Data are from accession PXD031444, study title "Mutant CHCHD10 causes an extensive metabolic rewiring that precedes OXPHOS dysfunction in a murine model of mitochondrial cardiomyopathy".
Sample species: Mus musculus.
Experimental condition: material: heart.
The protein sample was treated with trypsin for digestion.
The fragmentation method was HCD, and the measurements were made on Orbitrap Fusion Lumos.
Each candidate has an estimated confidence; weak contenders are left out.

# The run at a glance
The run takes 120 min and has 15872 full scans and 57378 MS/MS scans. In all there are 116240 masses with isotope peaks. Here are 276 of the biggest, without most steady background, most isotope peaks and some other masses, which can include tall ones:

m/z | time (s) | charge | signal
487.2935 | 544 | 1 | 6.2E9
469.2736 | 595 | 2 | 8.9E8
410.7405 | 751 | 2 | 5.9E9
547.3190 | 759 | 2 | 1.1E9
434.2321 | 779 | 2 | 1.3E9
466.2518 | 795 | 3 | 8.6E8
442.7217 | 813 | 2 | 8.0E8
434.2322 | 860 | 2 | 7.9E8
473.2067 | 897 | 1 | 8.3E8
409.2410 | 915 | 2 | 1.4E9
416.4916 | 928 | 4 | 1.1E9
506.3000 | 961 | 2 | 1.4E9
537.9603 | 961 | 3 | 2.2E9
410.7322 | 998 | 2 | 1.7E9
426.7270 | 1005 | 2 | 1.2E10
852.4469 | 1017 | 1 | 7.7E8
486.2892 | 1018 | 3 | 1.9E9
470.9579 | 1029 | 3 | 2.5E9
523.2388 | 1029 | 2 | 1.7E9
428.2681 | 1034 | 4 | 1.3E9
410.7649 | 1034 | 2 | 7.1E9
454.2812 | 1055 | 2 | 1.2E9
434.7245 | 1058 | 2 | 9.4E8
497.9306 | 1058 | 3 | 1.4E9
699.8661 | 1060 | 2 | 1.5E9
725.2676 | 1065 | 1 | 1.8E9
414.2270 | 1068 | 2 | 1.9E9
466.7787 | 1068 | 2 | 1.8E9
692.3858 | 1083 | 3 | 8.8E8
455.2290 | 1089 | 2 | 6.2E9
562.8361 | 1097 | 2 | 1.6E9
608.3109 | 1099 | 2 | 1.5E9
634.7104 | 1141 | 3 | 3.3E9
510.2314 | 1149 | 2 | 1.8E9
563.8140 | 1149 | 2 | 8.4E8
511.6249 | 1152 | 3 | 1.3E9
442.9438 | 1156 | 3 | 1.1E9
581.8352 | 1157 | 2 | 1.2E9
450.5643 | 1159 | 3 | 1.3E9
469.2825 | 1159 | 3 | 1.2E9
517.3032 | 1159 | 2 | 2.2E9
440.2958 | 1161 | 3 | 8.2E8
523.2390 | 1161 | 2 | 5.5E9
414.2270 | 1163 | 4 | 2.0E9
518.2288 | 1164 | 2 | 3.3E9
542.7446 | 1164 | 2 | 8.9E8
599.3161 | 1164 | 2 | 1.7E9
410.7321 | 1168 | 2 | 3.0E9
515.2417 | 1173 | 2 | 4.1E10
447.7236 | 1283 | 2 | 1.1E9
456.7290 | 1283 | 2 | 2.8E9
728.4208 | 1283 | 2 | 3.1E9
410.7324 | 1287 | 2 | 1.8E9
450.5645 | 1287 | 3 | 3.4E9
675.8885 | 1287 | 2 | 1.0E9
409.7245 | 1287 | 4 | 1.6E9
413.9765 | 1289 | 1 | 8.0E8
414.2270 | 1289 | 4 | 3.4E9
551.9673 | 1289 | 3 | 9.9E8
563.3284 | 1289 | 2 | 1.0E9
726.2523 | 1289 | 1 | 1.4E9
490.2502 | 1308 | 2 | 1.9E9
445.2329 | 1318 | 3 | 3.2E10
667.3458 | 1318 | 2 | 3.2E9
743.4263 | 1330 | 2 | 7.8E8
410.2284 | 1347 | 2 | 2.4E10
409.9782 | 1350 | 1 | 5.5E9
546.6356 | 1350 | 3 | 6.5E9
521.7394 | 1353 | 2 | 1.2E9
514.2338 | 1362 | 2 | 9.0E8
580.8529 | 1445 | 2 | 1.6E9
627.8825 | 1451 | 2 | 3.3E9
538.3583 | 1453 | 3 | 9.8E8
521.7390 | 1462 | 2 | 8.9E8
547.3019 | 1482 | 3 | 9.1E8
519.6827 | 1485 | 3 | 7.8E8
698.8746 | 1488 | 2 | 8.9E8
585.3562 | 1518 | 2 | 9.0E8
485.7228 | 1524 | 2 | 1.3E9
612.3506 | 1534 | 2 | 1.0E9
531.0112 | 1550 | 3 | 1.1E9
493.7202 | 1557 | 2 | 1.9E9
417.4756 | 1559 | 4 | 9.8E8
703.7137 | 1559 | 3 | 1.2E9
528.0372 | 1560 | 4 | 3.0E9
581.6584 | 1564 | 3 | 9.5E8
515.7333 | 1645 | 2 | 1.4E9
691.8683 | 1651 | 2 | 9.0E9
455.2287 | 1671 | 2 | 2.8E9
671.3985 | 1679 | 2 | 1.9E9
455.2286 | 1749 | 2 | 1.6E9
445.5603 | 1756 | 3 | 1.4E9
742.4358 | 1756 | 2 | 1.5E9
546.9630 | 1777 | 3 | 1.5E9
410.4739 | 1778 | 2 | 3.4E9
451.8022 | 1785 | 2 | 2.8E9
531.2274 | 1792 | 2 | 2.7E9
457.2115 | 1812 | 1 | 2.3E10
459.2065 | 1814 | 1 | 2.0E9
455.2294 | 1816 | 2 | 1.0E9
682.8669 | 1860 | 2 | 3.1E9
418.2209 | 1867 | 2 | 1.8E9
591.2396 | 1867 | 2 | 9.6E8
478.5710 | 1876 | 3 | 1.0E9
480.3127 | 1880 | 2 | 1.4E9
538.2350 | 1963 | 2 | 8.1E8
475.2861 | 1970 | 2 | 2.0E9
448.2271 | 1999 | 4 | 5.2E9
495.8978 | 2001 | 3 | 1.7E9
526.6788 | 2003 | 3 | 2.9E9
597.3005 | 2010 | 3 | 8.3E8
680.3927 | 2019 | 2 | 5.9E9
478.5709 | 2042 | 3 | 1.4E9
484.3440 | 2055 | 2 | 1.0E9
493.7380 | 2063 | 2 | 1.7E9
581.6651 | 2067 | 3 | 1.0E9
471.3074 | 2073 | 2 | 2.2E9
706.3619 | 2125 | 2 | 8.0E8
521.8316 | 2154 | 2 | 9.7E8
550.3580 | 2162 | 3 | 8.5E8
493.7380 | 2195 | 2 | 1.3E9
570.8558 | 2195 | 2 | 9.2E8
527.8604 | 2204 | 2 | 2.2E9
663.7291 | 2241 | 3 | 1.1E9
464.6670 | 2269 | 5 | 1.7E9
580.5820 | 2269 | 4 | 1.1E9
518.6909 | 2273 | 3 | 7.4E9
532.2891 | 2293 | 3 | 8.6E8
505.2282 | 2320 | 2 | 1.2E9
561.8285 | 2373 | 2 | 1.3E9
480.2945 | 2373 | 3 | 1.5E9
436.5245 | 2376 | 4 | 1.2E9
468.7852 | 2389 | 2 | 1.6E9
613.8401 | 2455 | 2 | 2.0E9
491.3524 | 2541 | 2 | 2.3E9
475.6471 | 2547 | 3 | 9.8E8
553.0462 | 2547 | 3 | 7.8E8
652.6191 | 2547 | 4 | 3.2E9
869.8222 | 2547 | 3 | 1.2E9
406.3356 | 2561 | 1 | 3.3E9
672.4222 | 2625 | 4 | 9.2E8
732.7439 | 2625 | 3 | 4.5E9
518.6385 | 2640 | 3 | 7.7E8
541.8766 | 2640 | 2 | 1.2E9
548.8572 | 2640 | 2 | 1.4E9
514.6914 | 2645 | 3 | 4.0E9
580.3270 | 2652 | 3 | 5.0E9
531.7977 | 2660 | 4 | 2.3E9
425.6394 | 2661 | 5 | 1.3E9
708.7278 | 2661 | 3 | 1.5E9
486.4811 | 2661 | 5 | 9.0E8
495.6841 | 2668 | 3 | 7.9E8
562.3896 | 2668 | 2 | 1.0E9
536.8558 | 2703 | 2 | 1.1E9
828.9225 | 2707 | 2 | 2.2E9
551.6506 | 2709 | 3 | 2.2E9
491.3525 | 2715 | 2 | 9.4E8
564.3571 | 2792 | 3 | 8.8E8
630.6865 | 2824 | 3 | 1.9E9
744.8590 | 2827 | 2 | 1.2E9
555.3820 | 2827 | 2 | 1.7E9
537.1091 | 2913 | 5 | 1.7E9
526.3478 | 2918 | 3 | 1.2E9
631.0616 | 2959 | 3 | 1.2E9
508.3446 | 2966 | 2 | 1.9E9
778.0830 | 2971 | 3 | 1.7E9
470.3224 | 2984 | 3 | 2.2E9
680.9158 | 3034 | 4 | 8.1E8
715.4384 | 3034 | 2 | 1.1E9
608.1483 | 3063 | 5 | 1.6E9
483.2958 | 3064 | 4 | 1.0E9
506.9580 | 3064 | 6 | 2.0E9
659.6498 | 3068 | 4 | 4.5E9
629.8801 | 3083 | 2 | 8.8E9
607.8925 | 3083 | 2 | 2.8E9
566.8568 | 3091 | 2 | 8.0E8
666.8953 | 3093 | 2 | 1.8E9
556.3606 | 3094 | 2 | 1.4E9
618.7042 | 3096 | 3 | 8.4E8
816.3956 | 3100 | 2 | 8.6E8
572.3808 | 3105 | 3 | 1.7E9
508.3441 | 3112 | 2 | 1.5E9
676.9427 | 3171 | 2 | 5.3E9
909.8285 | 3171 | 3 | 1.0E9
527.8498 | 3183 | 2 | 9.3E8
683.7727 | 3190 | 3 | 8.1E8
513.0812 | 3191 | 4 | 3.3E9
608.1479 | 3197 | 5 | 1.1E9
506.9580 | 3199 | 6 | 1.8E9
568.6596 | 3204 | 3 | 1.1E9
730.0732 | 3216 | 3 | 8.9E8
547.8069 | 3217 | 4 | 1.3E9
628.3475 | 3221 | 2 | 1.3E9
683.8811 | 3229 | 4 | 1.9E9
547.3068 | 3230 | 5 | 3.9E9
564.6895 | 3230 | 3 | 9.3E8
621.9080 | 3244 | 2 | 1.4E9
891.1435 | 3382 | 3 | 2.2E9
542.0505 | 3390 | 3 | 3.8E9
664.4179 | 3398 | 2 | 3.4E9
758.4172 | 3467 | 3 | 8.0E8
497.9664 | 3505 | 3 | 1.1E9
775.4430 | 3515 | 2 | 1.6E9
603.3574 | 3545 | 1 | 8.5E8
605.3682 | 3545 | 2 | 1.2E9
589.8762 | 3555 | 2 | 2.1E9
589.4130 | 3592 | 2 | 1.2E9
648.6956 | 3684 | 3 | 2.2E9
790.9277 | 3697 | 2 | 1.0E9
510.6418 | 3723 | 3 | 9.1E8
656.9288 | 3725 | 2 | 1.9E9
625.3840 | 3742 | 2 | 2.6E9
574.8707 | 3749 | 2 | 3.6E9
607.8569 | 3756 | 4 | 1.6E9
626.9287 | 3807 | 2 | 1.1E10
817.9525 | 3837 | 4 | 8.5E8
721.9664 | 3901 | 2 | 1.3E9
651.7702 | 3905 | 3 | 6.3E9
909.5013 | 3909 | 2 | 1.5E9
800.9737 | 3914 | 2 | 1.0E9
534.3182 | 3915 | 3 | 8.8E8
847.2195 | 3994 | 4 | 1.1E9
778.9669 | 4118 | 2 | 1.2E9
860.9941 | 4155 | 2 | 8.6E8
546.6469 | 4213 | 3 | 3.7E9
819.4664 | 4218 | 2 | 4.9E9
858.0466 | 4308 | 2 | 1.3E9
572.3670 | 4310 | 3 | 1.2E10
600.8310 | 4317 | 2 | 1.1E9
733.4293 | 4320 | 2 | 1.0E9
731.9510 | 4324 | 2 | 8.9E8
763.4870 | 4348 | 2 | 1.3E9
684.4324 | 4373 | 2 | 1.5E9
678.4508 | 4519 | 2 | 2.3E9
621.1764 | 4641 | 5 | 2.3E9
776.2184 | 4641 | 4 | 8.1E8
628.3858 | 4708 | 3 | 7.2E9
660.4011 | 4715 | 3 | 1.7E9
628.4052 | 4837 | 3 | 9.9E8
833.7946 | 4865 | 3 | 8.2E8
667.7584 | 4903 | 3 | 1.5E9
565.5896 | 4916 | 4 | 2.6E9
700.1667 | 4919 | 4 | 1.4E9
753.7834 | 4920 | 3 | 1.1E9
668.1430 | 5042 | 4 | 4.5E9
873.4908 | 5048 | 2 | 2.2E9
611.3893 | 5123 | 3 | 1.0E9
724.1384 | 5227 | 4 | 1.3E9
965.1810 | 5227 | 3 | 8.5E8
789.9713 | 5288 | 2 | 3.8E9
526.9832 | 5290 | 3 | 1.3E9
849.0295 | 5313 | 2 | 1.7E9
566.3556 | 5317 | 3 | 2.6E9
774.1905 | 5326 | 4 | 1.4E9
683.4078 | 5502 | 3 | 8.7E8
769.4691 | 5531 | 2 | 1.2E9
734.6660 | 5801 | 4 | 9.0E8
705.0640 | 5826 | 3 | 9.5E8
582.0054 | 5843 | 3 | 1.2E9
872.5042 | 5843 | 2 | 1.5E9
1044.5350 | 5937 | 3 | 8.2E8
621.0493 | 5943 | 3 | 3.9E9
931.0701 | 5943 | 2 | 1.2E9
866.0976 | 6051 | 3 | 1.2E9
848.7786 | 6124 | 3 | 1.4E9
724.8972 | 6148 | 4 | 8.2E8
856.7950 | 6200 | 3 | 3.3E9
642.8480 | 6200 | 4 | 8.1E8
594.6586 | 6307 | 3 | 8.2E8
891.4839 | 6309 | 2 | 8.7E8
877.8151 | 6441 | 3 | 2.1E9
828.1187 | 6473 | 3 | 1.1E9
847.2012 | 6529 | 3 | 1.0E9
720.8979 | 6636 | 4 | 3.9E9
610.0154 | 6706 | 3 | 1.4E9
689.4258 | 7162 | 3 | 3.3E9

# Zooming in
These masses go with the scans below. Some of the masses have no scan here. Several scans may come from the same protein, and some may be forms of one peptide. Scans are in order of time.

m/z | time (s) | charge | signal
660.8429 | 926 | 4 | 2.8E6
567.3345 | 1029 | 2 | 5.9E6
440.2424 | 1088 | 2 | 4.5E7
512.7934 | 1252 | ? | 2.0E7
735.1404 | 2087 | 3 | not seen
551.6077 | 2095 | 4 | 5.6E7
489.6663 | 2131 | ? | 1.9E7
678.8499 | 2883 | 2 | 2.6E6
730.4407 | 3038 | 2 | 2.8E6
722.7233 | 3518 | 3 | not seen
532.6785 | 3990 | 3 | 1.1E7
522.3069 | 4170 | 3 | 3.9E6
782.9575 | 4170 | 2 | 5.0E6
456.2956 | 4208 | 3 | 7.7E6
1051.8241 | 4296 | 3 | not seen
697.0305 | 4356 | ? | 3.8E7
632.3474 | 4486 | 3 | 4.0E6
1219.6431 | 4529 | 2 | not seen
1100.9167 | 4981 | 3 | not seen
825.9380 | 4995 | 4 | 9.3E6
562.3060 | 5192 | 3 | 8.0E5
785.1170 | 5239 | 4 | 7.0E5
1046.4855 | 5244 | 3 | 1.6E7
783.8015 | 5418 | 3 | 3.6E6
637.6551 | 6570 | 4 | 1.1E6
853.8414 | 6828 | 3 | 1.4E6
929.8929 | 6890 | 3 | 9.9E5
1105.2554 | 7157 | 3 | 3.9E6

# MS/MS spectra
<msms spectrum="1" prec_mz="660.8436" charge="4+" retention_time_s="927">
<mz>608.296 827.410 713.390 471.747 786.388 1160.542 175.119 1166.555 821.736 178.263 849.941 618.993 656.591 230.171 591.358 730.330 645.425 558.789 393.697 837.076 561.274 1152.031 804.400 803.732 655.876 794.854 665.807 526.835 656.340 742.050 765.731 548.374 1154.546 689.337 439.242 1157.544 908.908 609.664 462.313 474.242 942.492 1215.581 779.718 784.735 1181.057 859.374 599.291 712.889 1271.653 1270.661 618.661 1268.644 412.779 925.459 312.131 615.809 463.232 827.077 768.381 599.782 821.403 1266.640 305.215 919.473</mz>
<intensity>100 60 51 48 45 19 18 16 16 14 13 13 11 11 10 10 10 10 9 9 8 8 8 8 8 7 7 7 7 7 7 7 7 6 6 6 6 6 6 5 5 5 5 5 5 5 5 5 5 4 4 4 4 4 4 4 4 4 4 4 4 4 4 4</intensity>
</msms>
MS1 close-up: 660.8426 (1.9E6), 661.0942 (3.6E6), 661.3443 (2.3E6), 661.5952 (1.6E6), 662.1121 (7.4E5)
Identified fragments:
608.30,y13 2+
713.39,b7 2+
471.75,y10 2+
786.39,y9
175.12,y1
849.94,b10 2+
618.99,b11 3+
656.59,prec-NH3 4+
591.36,b5 2+
730.33,y15 2+
393.70,y9 2+
561.27,y6
655.88,b6 2+
794.85,y16 2+
665.81,y14 2+
526.84,b4 2+
656.34,prec-H2O 4+
742.05,b16 3+
765.73,b17 3+
689.34,y8
908.91,y18 2+
462.31,b3 2+
474.24,y5
942.49,y10
1215.58,y13
784.74,b18 3+
859.37,y17 2+
599.29,y13-H2O 2+
412.78,b2 2+
925.46,y10-NH3
463.23,y10-NH3 2+
768.38,y9-H2O
599.78,y13-NH3 2+
305.22,tag ion
919.47,b11-NH3 2+
Peptide matches:
  [TMTpro]-SK[TMTpro]VEEEDTGDRPGASGAGNR (prob. 0.99)

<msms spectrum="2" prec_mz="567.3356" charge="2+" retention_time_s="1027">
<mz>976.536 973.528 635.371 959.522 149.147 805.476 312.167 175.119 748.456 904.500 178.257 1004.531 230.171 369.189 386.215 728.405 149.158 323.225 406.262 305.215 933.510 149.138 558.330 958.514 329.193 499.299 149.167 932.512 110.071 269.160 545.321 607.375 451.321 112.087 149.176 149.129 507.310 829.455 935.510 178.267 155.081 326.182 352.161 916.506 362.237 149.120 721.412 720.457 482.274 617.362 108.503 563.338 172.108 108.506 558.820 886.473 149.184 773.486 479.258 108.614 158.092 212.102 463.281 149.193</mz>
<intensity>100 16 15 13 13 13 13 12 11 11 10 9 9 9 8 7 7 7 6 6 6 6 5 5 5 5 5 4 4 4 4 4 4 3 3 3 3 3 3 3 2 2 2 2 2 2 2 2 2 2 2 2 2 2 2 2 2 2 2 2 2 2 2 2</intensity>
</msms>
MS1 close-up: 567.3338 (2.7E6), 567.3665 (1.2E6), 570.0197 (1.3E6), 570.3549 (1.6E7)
Identified fragments:
635.37,b3
805.48,b5
312.17,y3-NH3
175.12,y1
748.46,b4
369.19,y4-NH3
386.22,y4
728.41,y7
406.26,b1
305.22,tag ion
558.33,prec-H2O 2+
329.19,y3
499.30,y5
607.38,a3
112.09,imm. R-NH3
507.31,b2
720.46,a4
482.27,y5-NH3
617.36,b3-H2O
558.82,prec-NH3 2+
158.09,y1-NH3
212.10,int(GPG)
Peptide matches:
  [TMTpro]-TTQLGPGR (prob. 0.99)

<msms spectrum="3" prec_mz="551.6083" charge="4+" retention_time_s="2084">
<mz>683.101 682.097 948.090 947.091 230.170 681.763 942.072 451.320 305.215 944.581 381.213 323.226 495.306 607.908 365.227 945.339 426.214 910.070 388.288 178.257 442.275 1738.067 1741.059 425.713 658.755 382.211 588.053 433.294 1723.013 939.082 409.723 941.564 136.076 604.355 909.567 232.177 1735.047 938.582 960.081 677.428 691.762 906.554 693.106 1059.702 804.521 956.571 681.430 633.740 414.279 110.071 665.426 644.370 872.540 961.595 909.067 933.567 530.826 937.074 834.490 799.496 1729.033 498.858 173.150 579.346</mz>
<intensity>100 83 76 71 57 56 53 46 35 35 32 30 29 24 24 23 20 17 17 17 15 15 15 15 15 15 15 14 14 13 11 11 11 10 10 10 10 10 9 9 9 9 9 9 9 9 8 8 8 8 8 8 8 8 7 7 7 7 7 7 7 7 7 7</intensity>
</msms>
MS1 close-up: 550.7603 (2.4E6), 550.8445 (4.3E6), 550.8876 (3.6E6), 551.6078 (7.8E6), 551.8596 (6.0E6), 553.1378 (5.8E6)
Identified fragments:
451.32,y1
305.22,tag ion
495.31,b3 2+
607.91,y5 2+
442.28,b1
588.05,y7 3+
604.36,b5 2+
414.28,a1
110.07,imm. H
665.43,y6 2+
530.83,b4 2+
498.86,y3 2+
Peptide matches:
  [TMTpro]-HK[TMTpro]DAFLK[TMTpro]K[TMTpro] (prob. 0.90)

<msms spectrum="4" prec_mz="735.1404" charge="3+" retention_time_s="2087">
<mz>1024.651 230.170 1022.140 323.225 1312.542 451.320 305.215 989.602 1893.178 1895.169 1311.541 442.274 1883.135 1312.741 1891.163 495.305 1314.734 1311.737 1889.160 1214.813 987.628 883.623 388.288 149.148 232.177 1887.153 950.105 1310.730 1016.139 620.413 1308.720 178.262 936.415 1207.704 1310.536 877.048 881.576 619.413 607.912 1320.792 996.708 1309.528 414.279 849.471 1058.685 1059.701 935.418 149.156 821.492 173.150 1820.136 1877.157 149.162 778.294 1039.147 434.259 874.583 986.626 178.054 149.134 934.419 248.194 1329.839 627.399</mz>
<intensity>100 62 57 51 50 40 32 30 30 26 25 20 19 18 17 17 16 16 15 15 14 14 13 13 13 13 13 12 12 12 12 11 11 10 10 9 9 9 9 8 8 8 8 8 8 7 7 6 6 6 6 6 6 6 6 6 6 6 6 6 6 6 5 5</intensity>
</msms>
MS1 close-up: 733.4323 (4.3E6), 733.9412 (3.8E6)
The same neutral mass as scan 3, in a different charge state and at about the same time. The peaks in common include scan 3's b1, b3 2+, y1 and y5 2+.
Identified fragments:
451.32,y1
305.22,tag ion
989.60,b3
442.27,b1
495.31,b3 2+
1214.81,y5
883.62,y2
1207.70,b5
877.05,b7 2+
881.58,y7 2+
607.91,y5 2+
1320.79,b6
996.71,y3
414.28,a1
874.58,b2
1329.84,y6
Peptide matches:
  [TMTpro]-HK[TMTpro]DAFLK[TMTpro]K[TMTpro] (prob. 0.99)

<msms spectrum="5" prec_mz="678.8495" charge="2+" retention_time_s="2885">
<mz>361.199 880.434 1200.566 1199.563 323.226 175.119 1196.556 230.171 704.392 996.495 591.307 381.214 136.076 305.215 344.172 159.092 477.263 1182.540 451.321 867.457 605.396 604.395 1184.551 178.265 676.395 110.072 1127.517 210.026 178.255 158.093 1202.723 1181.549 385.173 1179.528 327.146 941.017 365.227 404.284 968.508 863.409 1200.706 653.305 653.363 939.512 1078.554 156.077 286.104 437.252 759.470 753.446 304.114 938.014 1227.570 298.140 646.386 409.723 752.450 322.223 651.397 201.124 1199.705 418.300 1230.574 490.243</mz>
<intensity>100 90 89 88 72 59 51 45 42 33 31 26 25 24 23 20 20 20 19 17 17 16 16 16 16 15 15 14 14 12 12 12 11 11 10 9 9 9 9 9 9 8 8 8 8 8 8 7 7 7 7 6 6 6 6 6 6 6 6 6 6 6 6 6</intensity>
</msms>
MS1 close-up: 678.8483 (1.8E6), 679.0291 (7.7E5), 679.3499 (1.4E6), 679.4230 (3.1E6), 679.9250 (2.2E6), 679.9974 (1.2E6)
Identified fragments:
361.20,y2
880.43,y6
175.12,y1
704.39,b4
996.50,b6
591.31,b3
136.08,imm. Y
305.22,tag ion
344.17,y2-NH3
159.09,imm. W
477.26,b2
867.46,b5
676.40,a4
158.09,y1-NH3
968.51,a6
863.41,y6-NH3
653.31,y4
490.24,y3
Peptide matches:
  [TMTpro]-GDNIYEWR (prob. 0.99)

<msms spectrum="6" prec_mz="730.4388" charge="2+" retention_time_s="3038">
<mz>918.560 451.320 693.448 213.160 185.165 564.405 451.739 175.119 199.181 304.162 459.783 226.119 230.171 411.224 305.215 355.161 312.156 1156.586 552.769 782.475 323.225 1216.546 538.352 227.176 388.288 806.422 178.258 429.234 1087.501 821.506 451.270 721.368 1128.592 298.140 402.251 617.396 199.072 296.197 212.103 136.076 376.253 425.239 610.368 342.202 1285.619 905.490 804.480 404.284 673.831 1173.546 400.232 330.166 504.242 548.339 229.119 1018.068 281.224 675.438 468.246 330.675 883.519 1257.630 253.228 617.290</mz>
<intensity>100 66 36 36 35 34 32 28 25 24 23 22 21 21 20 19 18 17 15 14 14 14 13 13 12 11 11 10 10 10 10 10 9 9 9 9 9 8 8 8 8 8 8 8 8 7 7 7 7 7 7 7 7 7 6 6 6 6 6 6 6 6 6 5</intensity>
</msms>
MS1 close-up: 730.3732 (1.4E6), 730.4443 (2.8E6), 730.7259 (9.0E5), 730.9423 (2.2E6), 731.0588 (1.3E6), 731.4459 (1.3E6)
Identified fragments:
918.56,y5
451.32,y1
693.45,y3
213.16,b2
185.17,a2
564.41,y2
459.78,y5 2+
226.12,int(PQ)
411.22,b4-H2O
305.22,tag ion
355.16,int(PQE)
312.16,int(ESL-H2O)
429.23,b4
821.51,y4
451.27,y5-NH3 2+
342.20,b3
804.48,y4-NH3
330.17,int(ESL)
229.12,int(VE)
675.44,y3-H2O
468.25,int(LPQE)
Peptide matches:
  LVESLPQEIK[TMTpro] (prob. 0.99)

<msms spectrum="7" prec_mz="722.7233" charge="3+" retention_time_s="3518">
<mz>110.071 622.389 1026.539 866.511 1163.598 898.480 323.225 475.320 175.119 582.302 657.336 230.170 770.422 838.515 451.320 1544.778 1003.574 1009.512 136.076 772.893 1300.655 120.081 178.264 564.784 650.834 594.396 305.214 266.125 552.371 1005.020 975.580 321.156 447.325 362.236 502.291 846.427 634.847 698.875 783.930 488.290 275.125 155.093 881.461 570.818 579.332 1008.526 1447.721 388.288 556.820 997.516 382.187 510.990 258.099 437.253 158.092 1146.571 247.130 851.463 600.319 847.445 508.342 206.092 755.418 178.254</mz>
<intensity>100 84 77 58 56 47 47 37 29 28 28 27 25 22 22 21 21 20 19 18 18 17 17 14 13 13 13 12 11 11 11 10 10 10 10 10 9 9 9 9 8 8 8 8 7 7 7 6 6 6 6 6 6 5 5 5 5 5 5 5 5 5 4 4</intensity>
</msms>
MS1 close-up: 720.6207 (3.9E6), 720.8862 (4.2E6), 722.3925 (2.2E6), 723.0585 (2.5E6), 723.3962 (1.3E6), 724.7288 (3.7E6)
Identified fragments:
110.07,imm. H
622.39,b3
1026.54,y8
866.51,b5
1163.60,y9
898.48,y7
475.32,b2
175.12,y1
582.30,y9 2+
657.34,y5
770.42,y6
838.52,a5
1544.78,y12
1003.57,b6
1009.51,y8-NH3
136.08,imm. Y
772.89,y12 2+
1300.66,y10
120.08,imm. F
650.83,y10 2+
594.40,a3
305.21,tag ion
266.13,int(HQ)
975.58,a6
321.16,y2-NH3
447.33,a2
362.24,b1
502.29,b6 2+
846.43,y13 2+
634.85,b8 2+
698.88,b9 2+
783.93,b11 2+
275.13,int(HH)
881.46,y7-NH3
570.82,b7 2+
1447.72,y11
382.19,int(PFH)
437.25,y3
158.09,y1-NH3
1146.57,y9-NH3
247.13,int(HH-CO)
600.32,y4
755.42,b10 2+
Peptide matches:
  [TMTpro]-GLFPFHHQQIGYVYR (prob. 0.99)

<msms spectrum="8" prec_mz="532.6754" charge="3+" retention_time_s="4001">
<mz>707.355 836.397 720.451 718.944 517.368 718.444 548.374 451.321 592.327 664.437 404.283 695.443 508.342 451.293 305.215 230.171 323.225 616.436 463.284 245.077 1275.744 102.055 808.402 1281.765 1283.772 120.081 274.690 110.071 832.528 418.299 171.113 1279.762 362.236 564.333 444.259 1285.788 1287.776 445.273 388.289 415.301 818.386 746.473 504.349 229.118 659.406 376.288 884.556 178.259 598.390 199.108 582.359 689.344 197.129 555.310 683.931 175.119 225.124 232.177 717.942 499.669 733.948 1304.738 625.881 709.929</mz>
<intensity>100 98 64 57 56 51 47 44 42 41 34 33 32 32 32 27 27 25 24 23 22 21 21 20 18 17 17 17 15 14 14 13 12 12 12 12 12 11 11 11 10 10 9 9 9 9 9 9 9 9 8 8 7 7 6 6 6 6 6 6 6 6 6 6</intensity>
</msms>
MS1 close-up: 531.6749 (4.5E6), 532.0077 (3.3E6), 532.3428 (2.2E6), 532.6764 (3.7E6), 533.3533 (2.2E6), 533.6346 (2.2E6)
Identified fragments:
517.37,b2
451.32,y1
404.28,b1
695.44,y3
451.29,b5 2+
305.22,tag ion
120.08,imm. F
376.29,a1
884.56,b5-NH3
598.39,y2
Peptide matches:
  [TMTpro]-VLIRDPFK[TMTpro] (prob. 0.99)

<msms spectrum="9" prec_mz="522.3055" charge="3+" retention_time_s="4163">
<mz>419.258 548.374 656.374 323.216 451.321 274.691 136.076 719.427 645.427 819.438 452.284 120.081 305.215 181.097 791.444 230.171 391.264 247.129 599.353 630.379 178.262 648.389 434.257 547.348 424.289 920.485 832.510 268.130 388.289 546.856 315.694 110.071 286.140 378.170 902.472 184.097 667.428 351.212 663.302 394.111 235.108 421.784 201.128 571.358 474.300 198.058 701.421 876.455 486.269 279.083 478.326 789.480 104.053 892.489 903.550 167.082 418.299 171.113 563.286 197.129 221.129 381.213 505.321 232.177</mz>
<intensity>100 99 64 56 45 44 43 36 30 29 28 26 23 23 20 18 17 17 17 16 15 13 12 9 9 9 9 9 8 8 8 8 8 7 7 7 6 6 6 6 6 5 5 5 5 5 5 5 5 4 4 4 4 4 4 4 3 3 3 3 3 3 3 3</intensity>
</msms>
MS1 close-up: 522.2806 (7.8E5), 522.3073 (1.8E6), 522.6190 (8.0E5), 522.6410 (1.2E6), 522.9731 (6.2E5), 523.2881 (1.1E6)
Identified fragments:
548.37,y2
656.37,b3
323.22,y3 2+
451.32,y1
274.69,y2 2+
136.08,imm. Y
645.43,y3
819.44,b4
452.28,b1
120.08,imm. F
305.22,tag ion
791.44,a4
599.35,b2
424.29,a1
920.49,b5
902.47,b5-H2O
571.36,a2
892.49,a5
Peptide matches:
  [TMTpro]-FFGYTPPK[TMTpro] (prob. 0.99)

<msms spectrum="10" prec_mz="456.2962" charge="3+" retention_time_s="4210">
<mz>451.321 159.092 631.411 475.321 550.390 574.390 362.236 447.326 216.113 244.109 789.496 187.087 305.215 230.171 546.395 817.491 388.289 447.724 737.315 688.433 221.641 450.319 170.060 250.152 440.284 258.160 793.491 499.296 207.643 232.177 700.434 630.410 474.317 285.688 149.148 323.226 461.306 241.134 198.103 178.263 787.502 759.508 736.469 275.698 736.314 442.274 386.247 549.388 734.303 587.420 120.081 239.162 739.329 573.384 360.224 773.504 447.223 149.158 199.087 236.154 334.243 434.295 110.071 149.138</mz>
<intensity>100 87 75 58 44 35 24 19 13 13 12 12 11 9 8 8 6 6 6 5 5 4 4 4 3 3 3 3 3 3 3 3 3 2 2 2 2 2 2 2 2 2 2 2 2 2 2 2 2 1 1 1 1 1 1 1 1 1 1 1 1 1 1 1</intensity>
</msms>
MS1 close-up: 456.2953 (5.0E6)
Identified fragments:
451.32,y1
159.09,imm. W
631.41,b4
475.32,b2
550.39,y2
574.39,b3
362.24,b1
447.33,a2
216.11,int(GW-CO)
244.11,int(GW)
789.50,a5
305.22,tag ion
546.40,a3
817.49,b5
793.49,y4
736.47,y3
275.70,y2 2+
360.22,y3-NH3 2+
334.24,a1
434.30,y1-NH3
Peptide matches:
  [TMTpro]-GLVGWVK[TMTpro] (prob. 0.99)

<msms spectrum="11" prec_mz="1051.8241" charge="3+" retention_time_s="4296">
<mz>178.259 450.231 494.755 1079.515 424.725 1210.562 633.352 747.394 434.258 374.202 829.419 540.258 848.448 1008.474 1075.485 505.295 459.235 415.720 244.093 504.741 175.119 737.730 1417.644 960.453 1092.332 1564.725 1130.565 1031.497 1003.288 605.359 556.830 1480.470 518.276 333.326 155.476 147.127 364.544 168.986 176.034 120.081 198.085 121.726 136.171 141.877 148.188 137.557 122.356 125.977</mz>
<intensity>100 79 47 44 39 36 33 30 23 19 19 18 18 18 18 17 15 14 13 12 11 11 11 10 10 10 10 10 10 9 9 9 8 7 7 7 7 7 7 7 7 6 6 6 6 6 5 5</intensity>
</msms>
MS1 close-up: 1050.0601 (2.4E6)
Identified fragments:
1079.52,b7
1210.56,b8
633.35,b3
747.39,b4
434.26,b1
848.45,b5
1008.47,b6
1075.49,y9-CH4SO
505.30,b2
175.12,y1
1417.64,y12-CH4SO
960.45,y8-CH4SO
605.36,a3
120.08,imm. F
Peptide matches:
  [TMTpro]-EAQNTC[Carbamidomethyl]AMLTTFNEVDM[Oxidation]SNIQEMR (prob. 0.60)
  [TMTpro]-EAQNTC[Carbamidomethyl]AMLTTFNEVDMSNIQEM[Oxidation]R (prob. 0.25)

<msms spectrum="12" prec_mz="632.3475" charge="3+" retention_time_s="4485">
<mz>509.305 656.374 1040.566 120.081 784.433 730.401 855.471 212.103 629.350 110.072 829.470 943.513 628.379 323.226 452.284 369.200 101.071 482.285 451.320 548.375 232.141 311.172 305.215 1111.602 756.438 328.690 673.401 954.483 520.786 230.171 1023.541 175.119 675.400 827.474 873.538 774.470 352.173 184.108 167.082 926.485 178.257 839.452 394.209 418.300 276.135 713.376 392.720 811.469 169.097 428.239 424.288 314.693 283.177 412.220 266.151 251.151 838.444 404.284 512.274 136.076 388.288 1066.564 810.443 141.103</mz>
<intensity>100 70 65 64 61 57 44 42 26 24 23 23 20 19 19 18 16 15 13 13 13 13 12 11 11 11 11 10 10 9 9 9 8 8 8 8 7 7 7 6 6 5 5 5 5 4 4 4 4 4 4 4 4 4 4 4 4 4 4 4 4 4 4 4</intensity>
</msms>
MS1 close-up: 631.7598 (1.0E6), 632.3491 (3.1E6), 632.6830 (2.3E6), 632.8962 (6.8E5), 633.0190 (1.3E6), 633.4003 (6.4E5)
Identified fragments:
509.31,b2
656.37,b3
1040.57,y9
120.08,imm. F
784.43,b4
730.40,y6
855.47,b5
212.10,int(PN)
629.35,y5
110.07,imm. H
829.47,y7
943.51,y8
628.38,a3
452.28,b1
369.20,y3
101.07,imm. Q
482.29,y4
232.14,y2
311.17,int(PNV)
305.22,tag ion
1111.60,y10
756.44,a4
520.79,y9 2+
1023.54,y9-NH3
175.12,y1
827.47,a5
352.17,y3-NH3
184.11,int(PN-CO)
926.49,y8-NH3
276.14,int(FQ)
713.38,y6-NH3
169.10,int(AP)
424.29,a1
412.22,int(PNVT)
251.15,int(LH)
838.44,b5-NH3
512.27,y9-NH3 2+
1066.56,b7
141.10,int(AP-CO)
Peptide matches:
  [TMTpro]-FGFQAPNVTFLHGR (prob. 0.99)

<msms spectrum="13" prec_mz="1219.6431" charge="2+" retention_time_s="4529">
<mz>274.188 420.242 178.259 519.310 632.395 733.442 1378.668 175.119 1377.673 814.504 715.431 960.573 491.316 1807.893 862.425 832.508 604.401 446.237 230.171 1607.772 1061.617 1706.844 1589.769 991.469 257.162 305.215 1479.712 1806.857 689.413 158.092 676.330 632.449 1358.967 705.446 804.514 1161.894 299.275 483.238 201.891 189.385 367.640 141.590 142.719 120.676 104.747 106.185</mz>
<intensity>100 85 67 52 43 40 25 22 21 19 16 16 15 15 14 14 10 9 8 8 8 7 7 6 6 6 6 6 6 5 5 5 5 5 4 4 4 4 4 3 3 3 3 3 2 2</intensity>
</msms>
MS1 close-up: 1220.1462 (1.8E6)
Identified fragments:
274.19,y2
420.24,b1
519.31,b2
632.40,b3
733.44,b4
1378.67,y13 13C
175.12,y1
1377.67,y13
814.50,b5-H2O
715.43,b4-H2O
960.57,b6
491.32,a2
862.43,y8
832.51,b5
604.40,a3
446.24,y4
1061.62,b7
991.47,y9
257.16,y2-NH3
305.22,tag ion
158.09,y1-NH3
676.33,y6
705.45,a4
804.51,a5
Peptide matches:
  [TMTpro]-DVITVQTPAFAESVTEGDVR (prob. 0.99)

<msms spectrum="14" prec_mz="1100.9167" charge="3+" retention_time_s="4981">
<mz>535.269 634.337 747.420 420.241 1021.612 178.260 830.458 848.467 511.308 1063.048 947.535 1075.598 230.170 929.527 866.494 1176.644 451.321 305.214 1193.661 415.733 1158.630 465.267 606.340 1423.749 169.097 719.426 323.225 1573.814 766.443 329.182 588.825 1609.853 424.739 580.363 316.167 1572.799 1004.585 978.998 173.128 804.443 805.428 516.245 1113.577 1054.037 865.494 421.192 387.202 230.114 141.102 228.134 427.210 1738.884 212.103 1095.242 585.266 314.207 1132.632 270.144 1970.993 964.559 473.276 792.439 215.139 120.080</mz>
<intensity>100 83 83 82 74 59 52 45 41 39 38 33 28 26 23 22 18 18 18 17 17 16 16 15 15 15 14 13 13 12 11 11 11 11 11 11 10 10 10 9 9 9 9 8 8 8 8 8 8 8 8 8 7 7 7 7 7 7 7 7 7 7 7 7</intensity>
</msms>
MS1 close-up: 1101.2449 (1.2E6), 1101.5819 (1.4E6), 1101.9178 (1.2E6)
Identified fragments:
535.27,b2
634.34,b3
747.42,b4
420.24,b1
1021.61,y5
830.46,b5-H2O
848.47,b5
511.31,y5 2+
1063.05,y16 2+
947.54,b6
1075.60,b7
929.53,b6-H2O
1176.64,b8
451.32,y1
305.21,tag ion
1193.66,y7
1158.63,b8-H2O
606.34,a3
1423.75,y9
169.10,int(PA)
719.43,a4
766.44,y3
329.18,int(TVQ)
588.83,y7-NH3 2+
1609.85,y11
580.36,y2
316.17,int(PAF)
1004.59,y5-NH3
979.00,y14 2+
805.43,y11 2+
516.25,int(PAFAE)
1113.58,y17 2+
1054.04,y16-H2O 2+
387.20,int(PAFA)
230.11,int(QT)
141.10,int(PA-CO)
228.13,int(VQ)
1738.88,y12
212.10,int(QT-H2O)
1095.24,prec-NH3 3+
314.21,int(VIT)
270.14,int(TPA)
215.14,int(IT)
120.08,imm. F
Peptide matches:
  [TMTpro]-N[Deamidated]DVITVQTPAFAESVTEGDVRWEK[TMTpro] (prob. 0.99)

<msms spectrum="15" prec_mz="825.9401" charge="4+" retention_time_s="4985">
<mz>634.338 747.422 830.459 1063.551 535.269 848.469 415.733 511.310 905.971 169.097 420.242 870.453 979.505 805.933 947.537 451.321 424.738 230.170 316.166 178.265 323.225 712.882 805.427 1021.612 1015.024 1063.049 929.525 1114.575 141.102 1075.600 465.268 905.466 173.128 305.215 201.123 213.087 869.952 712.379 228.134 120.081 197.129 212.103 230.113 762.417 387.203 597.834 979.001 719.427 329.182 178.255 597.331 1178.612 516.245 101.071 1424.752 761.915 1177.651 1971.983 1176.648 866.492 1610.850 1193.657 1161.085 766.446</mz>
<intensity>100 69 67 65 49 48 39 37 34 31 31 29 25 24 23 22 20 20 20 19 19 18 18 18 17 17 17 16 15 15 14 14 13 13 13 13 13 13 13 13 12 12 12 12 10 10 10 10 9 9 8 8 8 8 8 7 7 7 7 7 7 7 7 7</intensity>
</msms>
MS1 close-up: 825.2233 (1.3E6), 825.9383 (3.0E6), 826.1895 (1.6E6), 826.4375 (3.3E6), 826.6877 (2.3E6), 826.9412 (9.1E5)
The same neutral mass as scan 14, at another charge and at about the same time. The peaks in common include scan 14's y1, y3, y5, y5 2+, y7, y11 2+, y14 2+ and y16 2+.
Identified fragments:
634.34,b3
747.42,b4
830.46,b5-H2O
535.27,b2
848.47,b5
511.31,y5 2+
169.10,int(PA)
420.24,b1
805.93,y11 2+ 13C
947.54,b6
451.32,y1
316.17,int(PAF)
712.88,y9 2+ 13C
805.43,y11 2+
1021.61,y5
1063.05,y16 2+
929.53,b6-H2O
141.10,int(PA-CO)
1075.60,b7
905.47,y13 2+
173.13,int(TV-CO)
305.22,tag ion
201.12,int(TV)
869.95,y12 2+
712.38,y9 2+
228.13,int(VQ)
120.08,imm. F
212.10,int(QT-H2O)
230.11,int(QT)
762.42,y10 2+ 13C
387.20,int(PAFA)
597.83,y7 2+ 13C
979.00,y14 2+
719.43,a4
329.18,int(TVQ)
597.33,y7 2+
516.25,int(PAFAE)
101.07,imm. Q
761.92,y10 2+
1177.65,b8 13C
1176.65,b8
1193.66,y7
766.45,y3
Peptide matches:
  [TMTpro]-N[Deamidated]DVITVQTPAFAESVTEGDVRWEK[TMTpro] (prob. 0.99)

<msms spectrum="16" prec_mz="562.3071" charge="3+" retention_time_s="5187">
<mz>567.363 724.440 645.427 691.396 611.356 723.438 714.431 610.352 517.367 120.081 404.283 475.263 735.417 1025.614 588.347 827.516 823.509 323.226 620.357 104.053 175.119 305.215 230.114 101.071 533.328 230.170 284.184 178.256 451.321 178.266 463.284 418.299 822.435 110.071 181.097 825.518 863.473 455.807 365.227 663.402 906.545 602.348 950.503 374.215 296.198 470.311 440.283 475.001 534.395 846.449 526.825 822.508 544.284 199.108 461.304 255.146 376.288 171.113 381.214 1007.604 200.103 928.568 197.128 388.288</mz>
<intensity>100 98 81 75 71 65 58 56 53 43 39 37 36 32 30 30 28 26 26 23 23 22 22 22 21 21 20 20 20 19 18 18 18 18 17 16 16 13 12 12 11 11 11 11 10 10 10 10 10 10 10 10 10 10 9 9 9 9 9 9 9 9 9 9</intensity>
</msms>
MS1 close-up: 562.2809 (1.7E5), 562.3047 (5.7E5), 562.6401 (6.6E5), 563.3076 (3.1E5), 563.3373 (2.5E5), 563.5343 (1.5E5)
Identified fragments:
691.40,b4
120.08,imm. F
475.26,y4
735.42,y6
588.35,y5
620.36,b3
104.05,imm. M
175.12,y1
305.22,tag ion
101.07,imm. Q
533.33,b2
418.30,b1
822.44,b5
863.47,y7
663.40,a4
602.35,b3-H2O
950.50,b6
374.22,y3
846.45,y7-NH3
Peptide matches:
  [TMTpro]-LDSAMQFLTAQR (prob. 0.99)

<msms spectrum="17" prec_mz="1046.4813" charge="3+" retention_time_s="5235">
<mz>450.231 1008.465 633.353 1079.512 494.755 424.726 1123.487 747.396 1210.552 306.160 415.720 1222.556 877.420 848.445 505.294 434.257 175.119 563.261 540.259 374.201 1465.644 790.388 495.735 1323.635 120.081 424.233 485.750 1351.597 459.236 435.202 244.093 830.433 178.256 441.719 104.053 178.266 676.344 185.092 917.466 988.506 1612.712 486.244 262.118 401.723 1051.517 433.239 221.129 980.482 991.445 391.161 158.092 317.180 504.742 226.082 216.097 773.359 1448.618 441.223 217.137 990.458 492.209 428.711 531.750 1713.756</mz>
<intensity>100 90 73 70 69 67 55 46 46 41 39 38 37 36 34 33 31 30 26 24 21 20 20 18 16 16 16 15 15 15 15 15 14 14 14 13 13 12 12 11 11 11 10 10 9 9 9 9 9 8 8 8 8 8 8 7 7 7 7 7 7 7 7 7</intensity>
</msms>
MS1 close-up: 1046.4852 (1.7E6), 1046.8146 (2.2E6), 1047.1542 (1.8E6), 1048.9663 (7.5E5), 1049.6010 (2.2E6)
Identified fragments:
633.35,b3
1079.51,b7
1123.49,y9
747.40,b4
1210.55,b8
306.16,y2
1222.56,y10
877.42,y7
848.45,b5
505.29,b2
434.26,b1
175.12,y1
563.26,y4
1465.64,y12
790.39,y6
1323.64,b9
120.08,imm. F
1351.60,y11
435.20,y3
244.09,int(NE)
830.43,b5-H2O
104.05,imm. M
676.34,y5
1612.71,y13
262.12,int(FN)
1051.52,a7
991.45,b6-NH3
391.16,int(FNE)
158.09,y1-NH3
226.08,int(NE-H2O)
216.10,int(NT)
773.36,y6-NH3
1448.62,y12-NH3
990.46,b6-H2O
492.21,int(TFNE)
1713.76,y14
Peptide matches:
  [TMTpro]-EAQNTC[Carbamidomethyl]AMLTTFNEVDMSNIQEMR (prob. 0.99)

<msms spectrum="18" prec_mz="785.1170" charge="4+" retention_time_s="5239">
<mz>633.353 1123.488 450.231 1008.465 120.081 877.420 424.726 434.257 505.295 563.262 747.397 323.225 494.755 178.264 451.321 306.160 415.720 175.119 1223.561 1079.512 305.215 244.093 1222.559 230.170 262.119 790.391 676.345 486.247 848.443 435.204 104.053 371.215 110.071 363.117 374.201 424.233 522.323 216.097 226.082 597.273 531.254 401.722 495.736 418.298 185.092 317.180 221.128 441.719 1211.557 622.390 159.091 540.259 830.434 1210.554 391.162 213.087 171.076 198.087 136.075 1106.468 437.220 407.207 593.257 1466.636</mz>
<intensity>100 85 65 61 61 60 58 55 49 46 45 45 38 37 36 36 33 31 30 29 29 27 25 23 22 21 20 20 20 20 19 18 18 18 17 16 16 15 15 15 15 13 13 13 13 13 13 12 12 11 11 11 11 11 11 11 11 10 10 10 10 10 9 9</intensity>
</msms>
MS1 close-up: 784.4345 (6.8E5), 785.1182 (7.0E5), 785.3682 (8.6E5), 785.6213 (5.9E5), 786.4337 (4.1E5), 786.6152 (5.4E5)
Same neutral mass as scan 17, in a different charge state and at about the same time. The peaks in common include scan 17's y2, y3, y4, y5, y6, y7, y9 and y10.
Identified fragments:
633.35,b3
1123.49,y9
120.08,imm. F
877.42,y7
434.26,b1
505.30,b2
563.26,y4
747.40,b4
306.16,y2
175.12,y1
1223.56,y10 13C
1079.51,b7
305.22,tag ion
244.09,int(NE)
1222.56,y10
262.12,int(FN)
790.39,y6
676.35,y5
848.44,b5
435.20,y3
104.05,imm. M
363.12,int(C[Carbamidomethyl]AM)
216.10,int(NT)
226.08,int(NE-H2O)
1211.56,b8 13C
830.43,b5-H2O
1210.55,b8
391.16,int(FNE)
198.09,int(NT-H2O)
1106.47,y9-NH3
Peptide matches:
  [TMTpro]-EAQNTC[Carbamidomethyl]AMLTTFNEVDMSNIQEMR (prob. 0.99)

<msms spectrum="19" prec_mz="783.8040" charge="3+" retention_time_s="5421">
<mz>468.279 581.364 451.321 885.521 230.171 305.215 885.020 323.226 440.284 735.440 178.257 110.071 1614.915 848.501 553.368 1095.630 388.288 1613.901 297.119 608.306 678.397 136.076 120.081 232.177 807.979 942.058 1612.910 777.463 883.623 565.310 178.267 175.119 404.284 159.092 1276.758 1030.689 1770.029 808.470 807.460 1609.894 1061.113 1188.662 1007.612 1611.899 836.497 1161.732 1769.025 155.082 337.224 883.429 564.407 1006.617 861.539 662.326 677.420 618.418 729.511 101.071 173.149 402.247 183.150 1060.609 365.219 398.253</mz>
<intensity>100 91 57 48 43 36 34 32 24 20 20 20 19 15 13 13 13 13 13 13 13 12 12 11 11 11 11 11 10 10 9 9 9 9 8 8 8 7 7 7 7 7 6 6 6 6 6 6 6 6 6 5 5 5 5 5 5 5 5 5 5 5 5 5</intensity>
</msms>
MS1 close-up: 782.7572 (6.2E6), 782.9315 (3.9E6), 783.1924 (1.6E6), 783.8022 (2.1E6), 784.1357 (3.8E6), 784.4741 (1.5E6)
Identified fragments:
468.28,b1
581.36,b2
451.32,y1
885.52,y10 2+ 13C
305.22,tag ion
885.02,y10 2+
440.28,a1
735.44,b4
553.37,a2
608.31,int(PGPLQD)
136.08,imm. Y
120.08,imm. F
807.98,y8 2+
883.62,y2
1276.76,y5
1030.69,y3
1770.03,y10 13C
1188.66,b8
836.50,y9 2+
1161.73,y4
1769.03,y10
155.08,int(PG)
101.07,imm. Q
365.22,int(LPGP)
Peptide matches:
  [TMTpro]-YLPGPLQDMFK[TMTpro]K[TMTpro] (prob. 0.99)

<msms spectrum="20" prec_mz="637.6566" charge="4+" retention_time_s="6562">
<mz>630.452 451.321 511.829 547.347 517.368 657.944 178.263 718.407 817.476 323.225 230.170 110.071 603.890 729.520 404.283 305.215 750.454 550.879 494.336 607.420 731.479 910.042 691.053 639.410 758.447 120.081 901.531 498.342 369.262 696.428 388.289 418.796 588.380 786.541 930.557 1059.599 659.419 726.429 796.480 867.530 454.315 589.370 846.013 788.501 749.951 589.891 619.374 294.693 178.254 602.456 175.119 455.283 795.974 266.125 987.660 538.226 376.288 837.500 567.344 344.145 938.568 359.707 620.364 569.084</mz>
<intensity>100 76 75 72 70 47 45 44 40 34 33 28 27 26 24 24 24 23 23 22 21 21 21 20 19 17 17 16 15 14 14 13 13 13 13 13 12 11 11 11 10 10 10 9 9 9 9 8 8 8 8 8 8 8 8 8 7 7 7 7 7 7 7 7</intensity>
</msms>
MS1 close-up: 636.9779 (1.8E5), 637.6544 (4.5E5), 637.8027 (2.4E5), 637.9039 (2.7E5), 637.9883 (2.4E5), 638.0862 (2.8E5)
Identified fragments:
630.45,b3
517.37,b2
657.94,y9 2+
729.52,b4
404.28,b1
305.22,tag ion
550.88,y7 2+
494.34,y6 2+
607.42,y8 2+
731.48,y10 2+
910.04,y14 2+
120.08,imm. F
901.53,y14-NH3 2+
498.34,y4
786.54,b5
846.01,y12 2+
788.50,y11 2+
602.46,a3
175.12,y1
987.66,y6
376.29,a1
837.50,y12-NH3 2+
Peptide matches:
  [TMTpro]-VLLVGADNFTLLGK[TMTpro]PLLR (prob. 0.99)

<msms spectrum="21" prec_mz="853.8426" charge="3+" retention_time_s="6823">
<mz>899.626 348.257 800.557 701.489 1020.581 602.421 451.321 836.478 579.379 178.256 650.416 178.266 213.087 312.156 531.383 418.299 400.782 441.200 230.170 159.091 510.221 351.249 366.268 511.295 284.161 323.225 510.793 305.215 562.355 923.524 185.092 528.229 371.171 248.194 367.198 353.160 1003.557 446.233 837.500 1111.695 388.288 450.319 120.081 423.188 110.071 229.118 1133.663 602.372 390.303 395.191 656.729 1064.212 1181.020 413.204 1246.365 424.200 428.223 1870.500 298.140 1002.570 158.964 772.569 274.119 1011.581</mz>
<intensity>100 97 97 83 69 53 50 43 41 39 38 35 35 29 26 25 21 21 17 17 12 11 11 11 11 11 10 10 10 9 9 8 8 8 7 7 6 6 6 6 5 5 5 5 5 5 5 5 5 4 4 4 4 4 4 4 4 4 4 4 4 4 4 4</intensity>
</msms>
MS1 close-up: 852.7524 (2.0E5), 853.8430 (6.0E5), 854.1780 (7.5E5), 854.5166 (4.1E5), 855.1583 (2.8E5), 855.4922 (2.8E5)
Identified fragments: none made
Peptide matches: no peptide assigned

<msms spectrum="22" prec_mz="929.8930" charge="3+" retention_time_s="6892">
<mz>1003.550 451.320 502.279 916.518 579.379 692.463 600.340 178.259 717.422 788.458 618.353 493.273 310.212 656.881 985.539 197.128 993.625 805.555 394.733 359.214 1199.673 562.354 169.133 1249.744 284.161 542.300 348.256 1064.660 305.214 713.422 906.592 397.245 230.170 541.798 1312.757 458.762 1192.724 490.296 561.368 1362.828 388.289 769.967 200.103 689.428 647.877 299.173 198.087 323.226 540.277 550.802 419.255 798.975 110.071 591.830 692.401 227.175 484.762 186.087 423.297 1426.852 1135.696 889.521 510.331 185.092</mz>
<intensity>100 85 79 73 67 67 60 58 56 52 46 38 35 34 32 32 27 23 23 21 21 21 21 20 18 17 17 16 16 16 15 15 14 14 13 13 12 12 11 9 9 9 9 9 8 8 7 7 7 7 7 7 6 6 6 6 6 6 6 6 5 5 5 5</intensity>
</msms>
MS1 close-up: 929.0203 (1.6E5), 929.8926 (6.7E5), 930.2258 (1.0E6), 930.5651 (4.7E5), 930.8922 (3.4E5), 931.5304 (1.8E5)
Identified fragments:
1003.55,b7
451.32,y1
916.52,b6
579.38,y2
692.46,y3
600.34,b3-H2O
717.42,b4
788.46,b5
618.35,b3
310.21,int(PVL)
985.54,b7-H2O
197.13,int(PV)
993.63,y6
1199.67,b9
562.35,y2-NH3
169.13,int(PV-CO)
1249.74,y10
284.16,int(SPV)
1064.66,y7
305.21,tag ion
906.59,y5
397.25,int(SPVL)
1312.76,b10
1192.72,y9
490.30,b2
561.37,y2-H2O
1362.83,y11
200.10,int(AQ)
689.43,a4
299.17,int(AQV)
419.26,b1
227.18,int(LL)
186.09,int(GGA)
423.30,int(PVLL)
1135.70,y8
185.09,int(SP)
Peptide matches:
  [TMTpro]-NAQVAQSPVLLLGGAASTLLQK[TMTpro] (prob. 0.99)

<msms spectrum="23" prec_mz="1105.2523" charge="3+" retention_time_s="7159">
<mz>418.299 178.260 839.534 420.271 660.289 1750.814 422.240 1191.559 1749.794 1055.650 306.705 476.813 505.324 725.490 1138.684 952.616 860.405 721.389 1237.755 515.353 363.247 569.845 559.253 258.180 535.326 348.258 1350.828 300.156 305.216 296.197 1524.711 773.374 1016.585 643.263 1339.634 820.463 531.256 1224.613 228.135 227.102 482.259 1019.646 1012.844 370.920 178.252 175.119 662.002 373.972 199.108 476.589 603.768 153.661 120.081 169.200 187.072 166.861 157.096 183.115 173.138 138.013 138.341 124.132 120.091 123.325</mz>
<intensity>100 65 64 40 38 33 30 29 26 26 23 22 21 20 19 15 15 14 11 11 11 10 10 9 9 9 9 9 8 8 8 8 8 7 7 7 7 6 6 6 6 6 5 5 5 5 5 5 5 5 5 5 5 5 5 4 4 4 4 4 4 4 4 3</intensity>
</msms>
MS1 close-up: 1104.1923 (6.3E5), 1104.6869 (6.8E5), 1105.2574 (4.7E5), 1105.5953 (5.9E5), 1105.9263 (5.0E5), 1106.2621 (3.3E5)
Identified fragments:
418.30,b1
839.53,b5
660.29,y5
422.24,int(PPLN)
1191.56,y10
1749.79,y15
725.49,b4
1138.68,b8
952.62,b6
860.41,y7
1237.76,b9
515.35,b2
559.25,int(PEANF)
535.33,int(PPLNI)
1350.83,b10
300.16,int(IGE)
305.22,tag ion
773.37,y6
643.26,y5-NH3
228.14,int(LN)
227.10,int(PE)
175.12,y1
199.11,int(PE-CO)
120.08,imm. F
187.07,int(GE)
Peptide matches:
  [TMTpro]-LPPLNIGEVLTLPEANFPSFSLPNC[Carbamidomethyl]NR (prob. 0.90)

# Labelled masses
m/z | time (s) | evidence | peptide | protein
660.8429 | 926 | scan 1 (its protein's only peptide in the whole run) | [TMTpro]-SK[TMTpro]VEEEDTGDRPGASGAGNR | Ehbp1l1 (rests on one peptide)
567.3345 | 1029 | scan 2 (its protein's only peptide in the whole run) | [TMTpro]-TTQLGPGR | Dnajb11 (or a close relative) (rests on one peptide)
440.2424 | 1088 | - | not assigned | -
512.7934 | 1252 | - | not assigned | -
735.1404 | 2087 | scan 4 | [TMTpro]-HK[TMTpro]DAFLK[TMTpro]K[TMTpro] | Dlst
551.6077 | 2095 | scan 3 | [TMTpro]-HK[TMTpro]DAFLK[TMTpro]K[TMTpro] | Dlst
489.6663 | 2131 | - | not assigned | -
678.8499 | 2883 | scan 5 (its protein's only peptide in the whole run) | [TMTpro]-GDNIYEWR | Ube2e2 (or a close relative) (rests on one peptide)
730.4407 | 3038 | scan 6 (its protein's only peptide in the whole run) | LVESLPQEIK[TMTpro] | Mrpl12 (rests on one peptide)
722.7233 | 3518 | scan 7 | [TMTpro]-GLFPFHHQQIGYVYR | Hrg
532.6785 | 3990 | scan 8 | [TMTpro]-VLIRDPFK[TMTpro] | As3mt
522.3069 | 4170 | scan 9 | [TMTpro]-FFGYTPPK[TMTpro] | Hrg
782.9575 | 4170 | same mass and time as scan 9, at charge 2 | [TMTpro]-FFGYTPPK[TMTpro] | Hrg
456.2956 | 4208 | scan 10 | [TMTpro]-GLVGWVK[TMTpro] | Acyp2
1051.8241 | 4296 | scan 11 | [TMTpro]-EAQNTC[Carbamidomethyl]AMLTTFNEVDM[Oxidation]SNIQEMR (site uncertain) | Dlst
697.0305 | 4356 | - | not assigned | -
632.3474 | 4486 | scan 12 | [TMTpro]-FGFQAPNVTFLHGR | As3mt
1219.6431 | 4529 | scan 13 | [TMTpro]-DVITVQTPAFAESVTEGDVR | Dlst
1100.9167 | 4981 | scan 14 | [TMTpro]-N[Deamidated]DVITVQTPAFAESVTEGDVRWEK[TMTpro] | Dlst
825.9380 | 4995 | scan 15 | [TMTpro]-N[Deamidated]DVITVQTPAFAESVTEGDVRWEK[TMTpro] | Dlst
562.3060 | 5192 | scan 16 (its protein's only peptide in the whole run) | [TMTpro]-LDSAMQFLTAQR | Ppox (rests on one peptide)
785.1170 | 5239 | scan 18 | [TMTpro]-EAQNTC[Carbamidomethyl]AMLTTFNEVDMSNIQEMR | Dlst
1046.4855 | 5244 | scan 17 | [TMTpro]-EAQNTC[Carbamidomethyl]AMLTTFNEVDMSNIQEMR | Dlst
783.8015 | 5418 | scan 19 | [TMTpro]-YLPGPLQDMFK[TMTpro]K[TMTpro] | Cplx1 (or a close relative)
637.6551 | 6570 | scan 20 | [TMTpro]-VLLVGADNFTLLGK[TMTpro]PLLR | Mrpl21
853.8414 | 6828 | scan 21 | not assigned | -
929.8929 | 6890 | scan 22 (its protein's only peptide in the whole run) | [TMTpro]-NAQVAQSPVLLLGGAASTLLQK[TMTpro] | Ilvbl (rests on one peptide)
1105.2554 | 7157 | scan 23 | [TMTpro]-LPPLNIGEVLTLPEANFPSFSLPNC[Carbamidomethyl]NR | Hrg

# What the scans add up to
- Scans 3, 4, 11, 13, 14, 15, 17 and 18: 4 peptides of Dihydrolipoyllysine-residue succinyltransferase component of 2-oxoglutarate dehydrogenase complex, mitochondrial (Dlst, Q9D2G2). These scans cover residues 69-92, 241-264 and 267-274 of its 454 residues.
- Scans 7, 9 and 23: 3 peptides of Histidine-rich glycoprotein (Hrg, Q9ESB3). These scans cover residues 446-487 and 518-525 of its 525 residues.
- Scans 8 and 12: 2 peptides of Arsenite methyltransferase (As3mt, Q91WU5). These scans cover residues 123-136 and 342-349 of its 376 residues.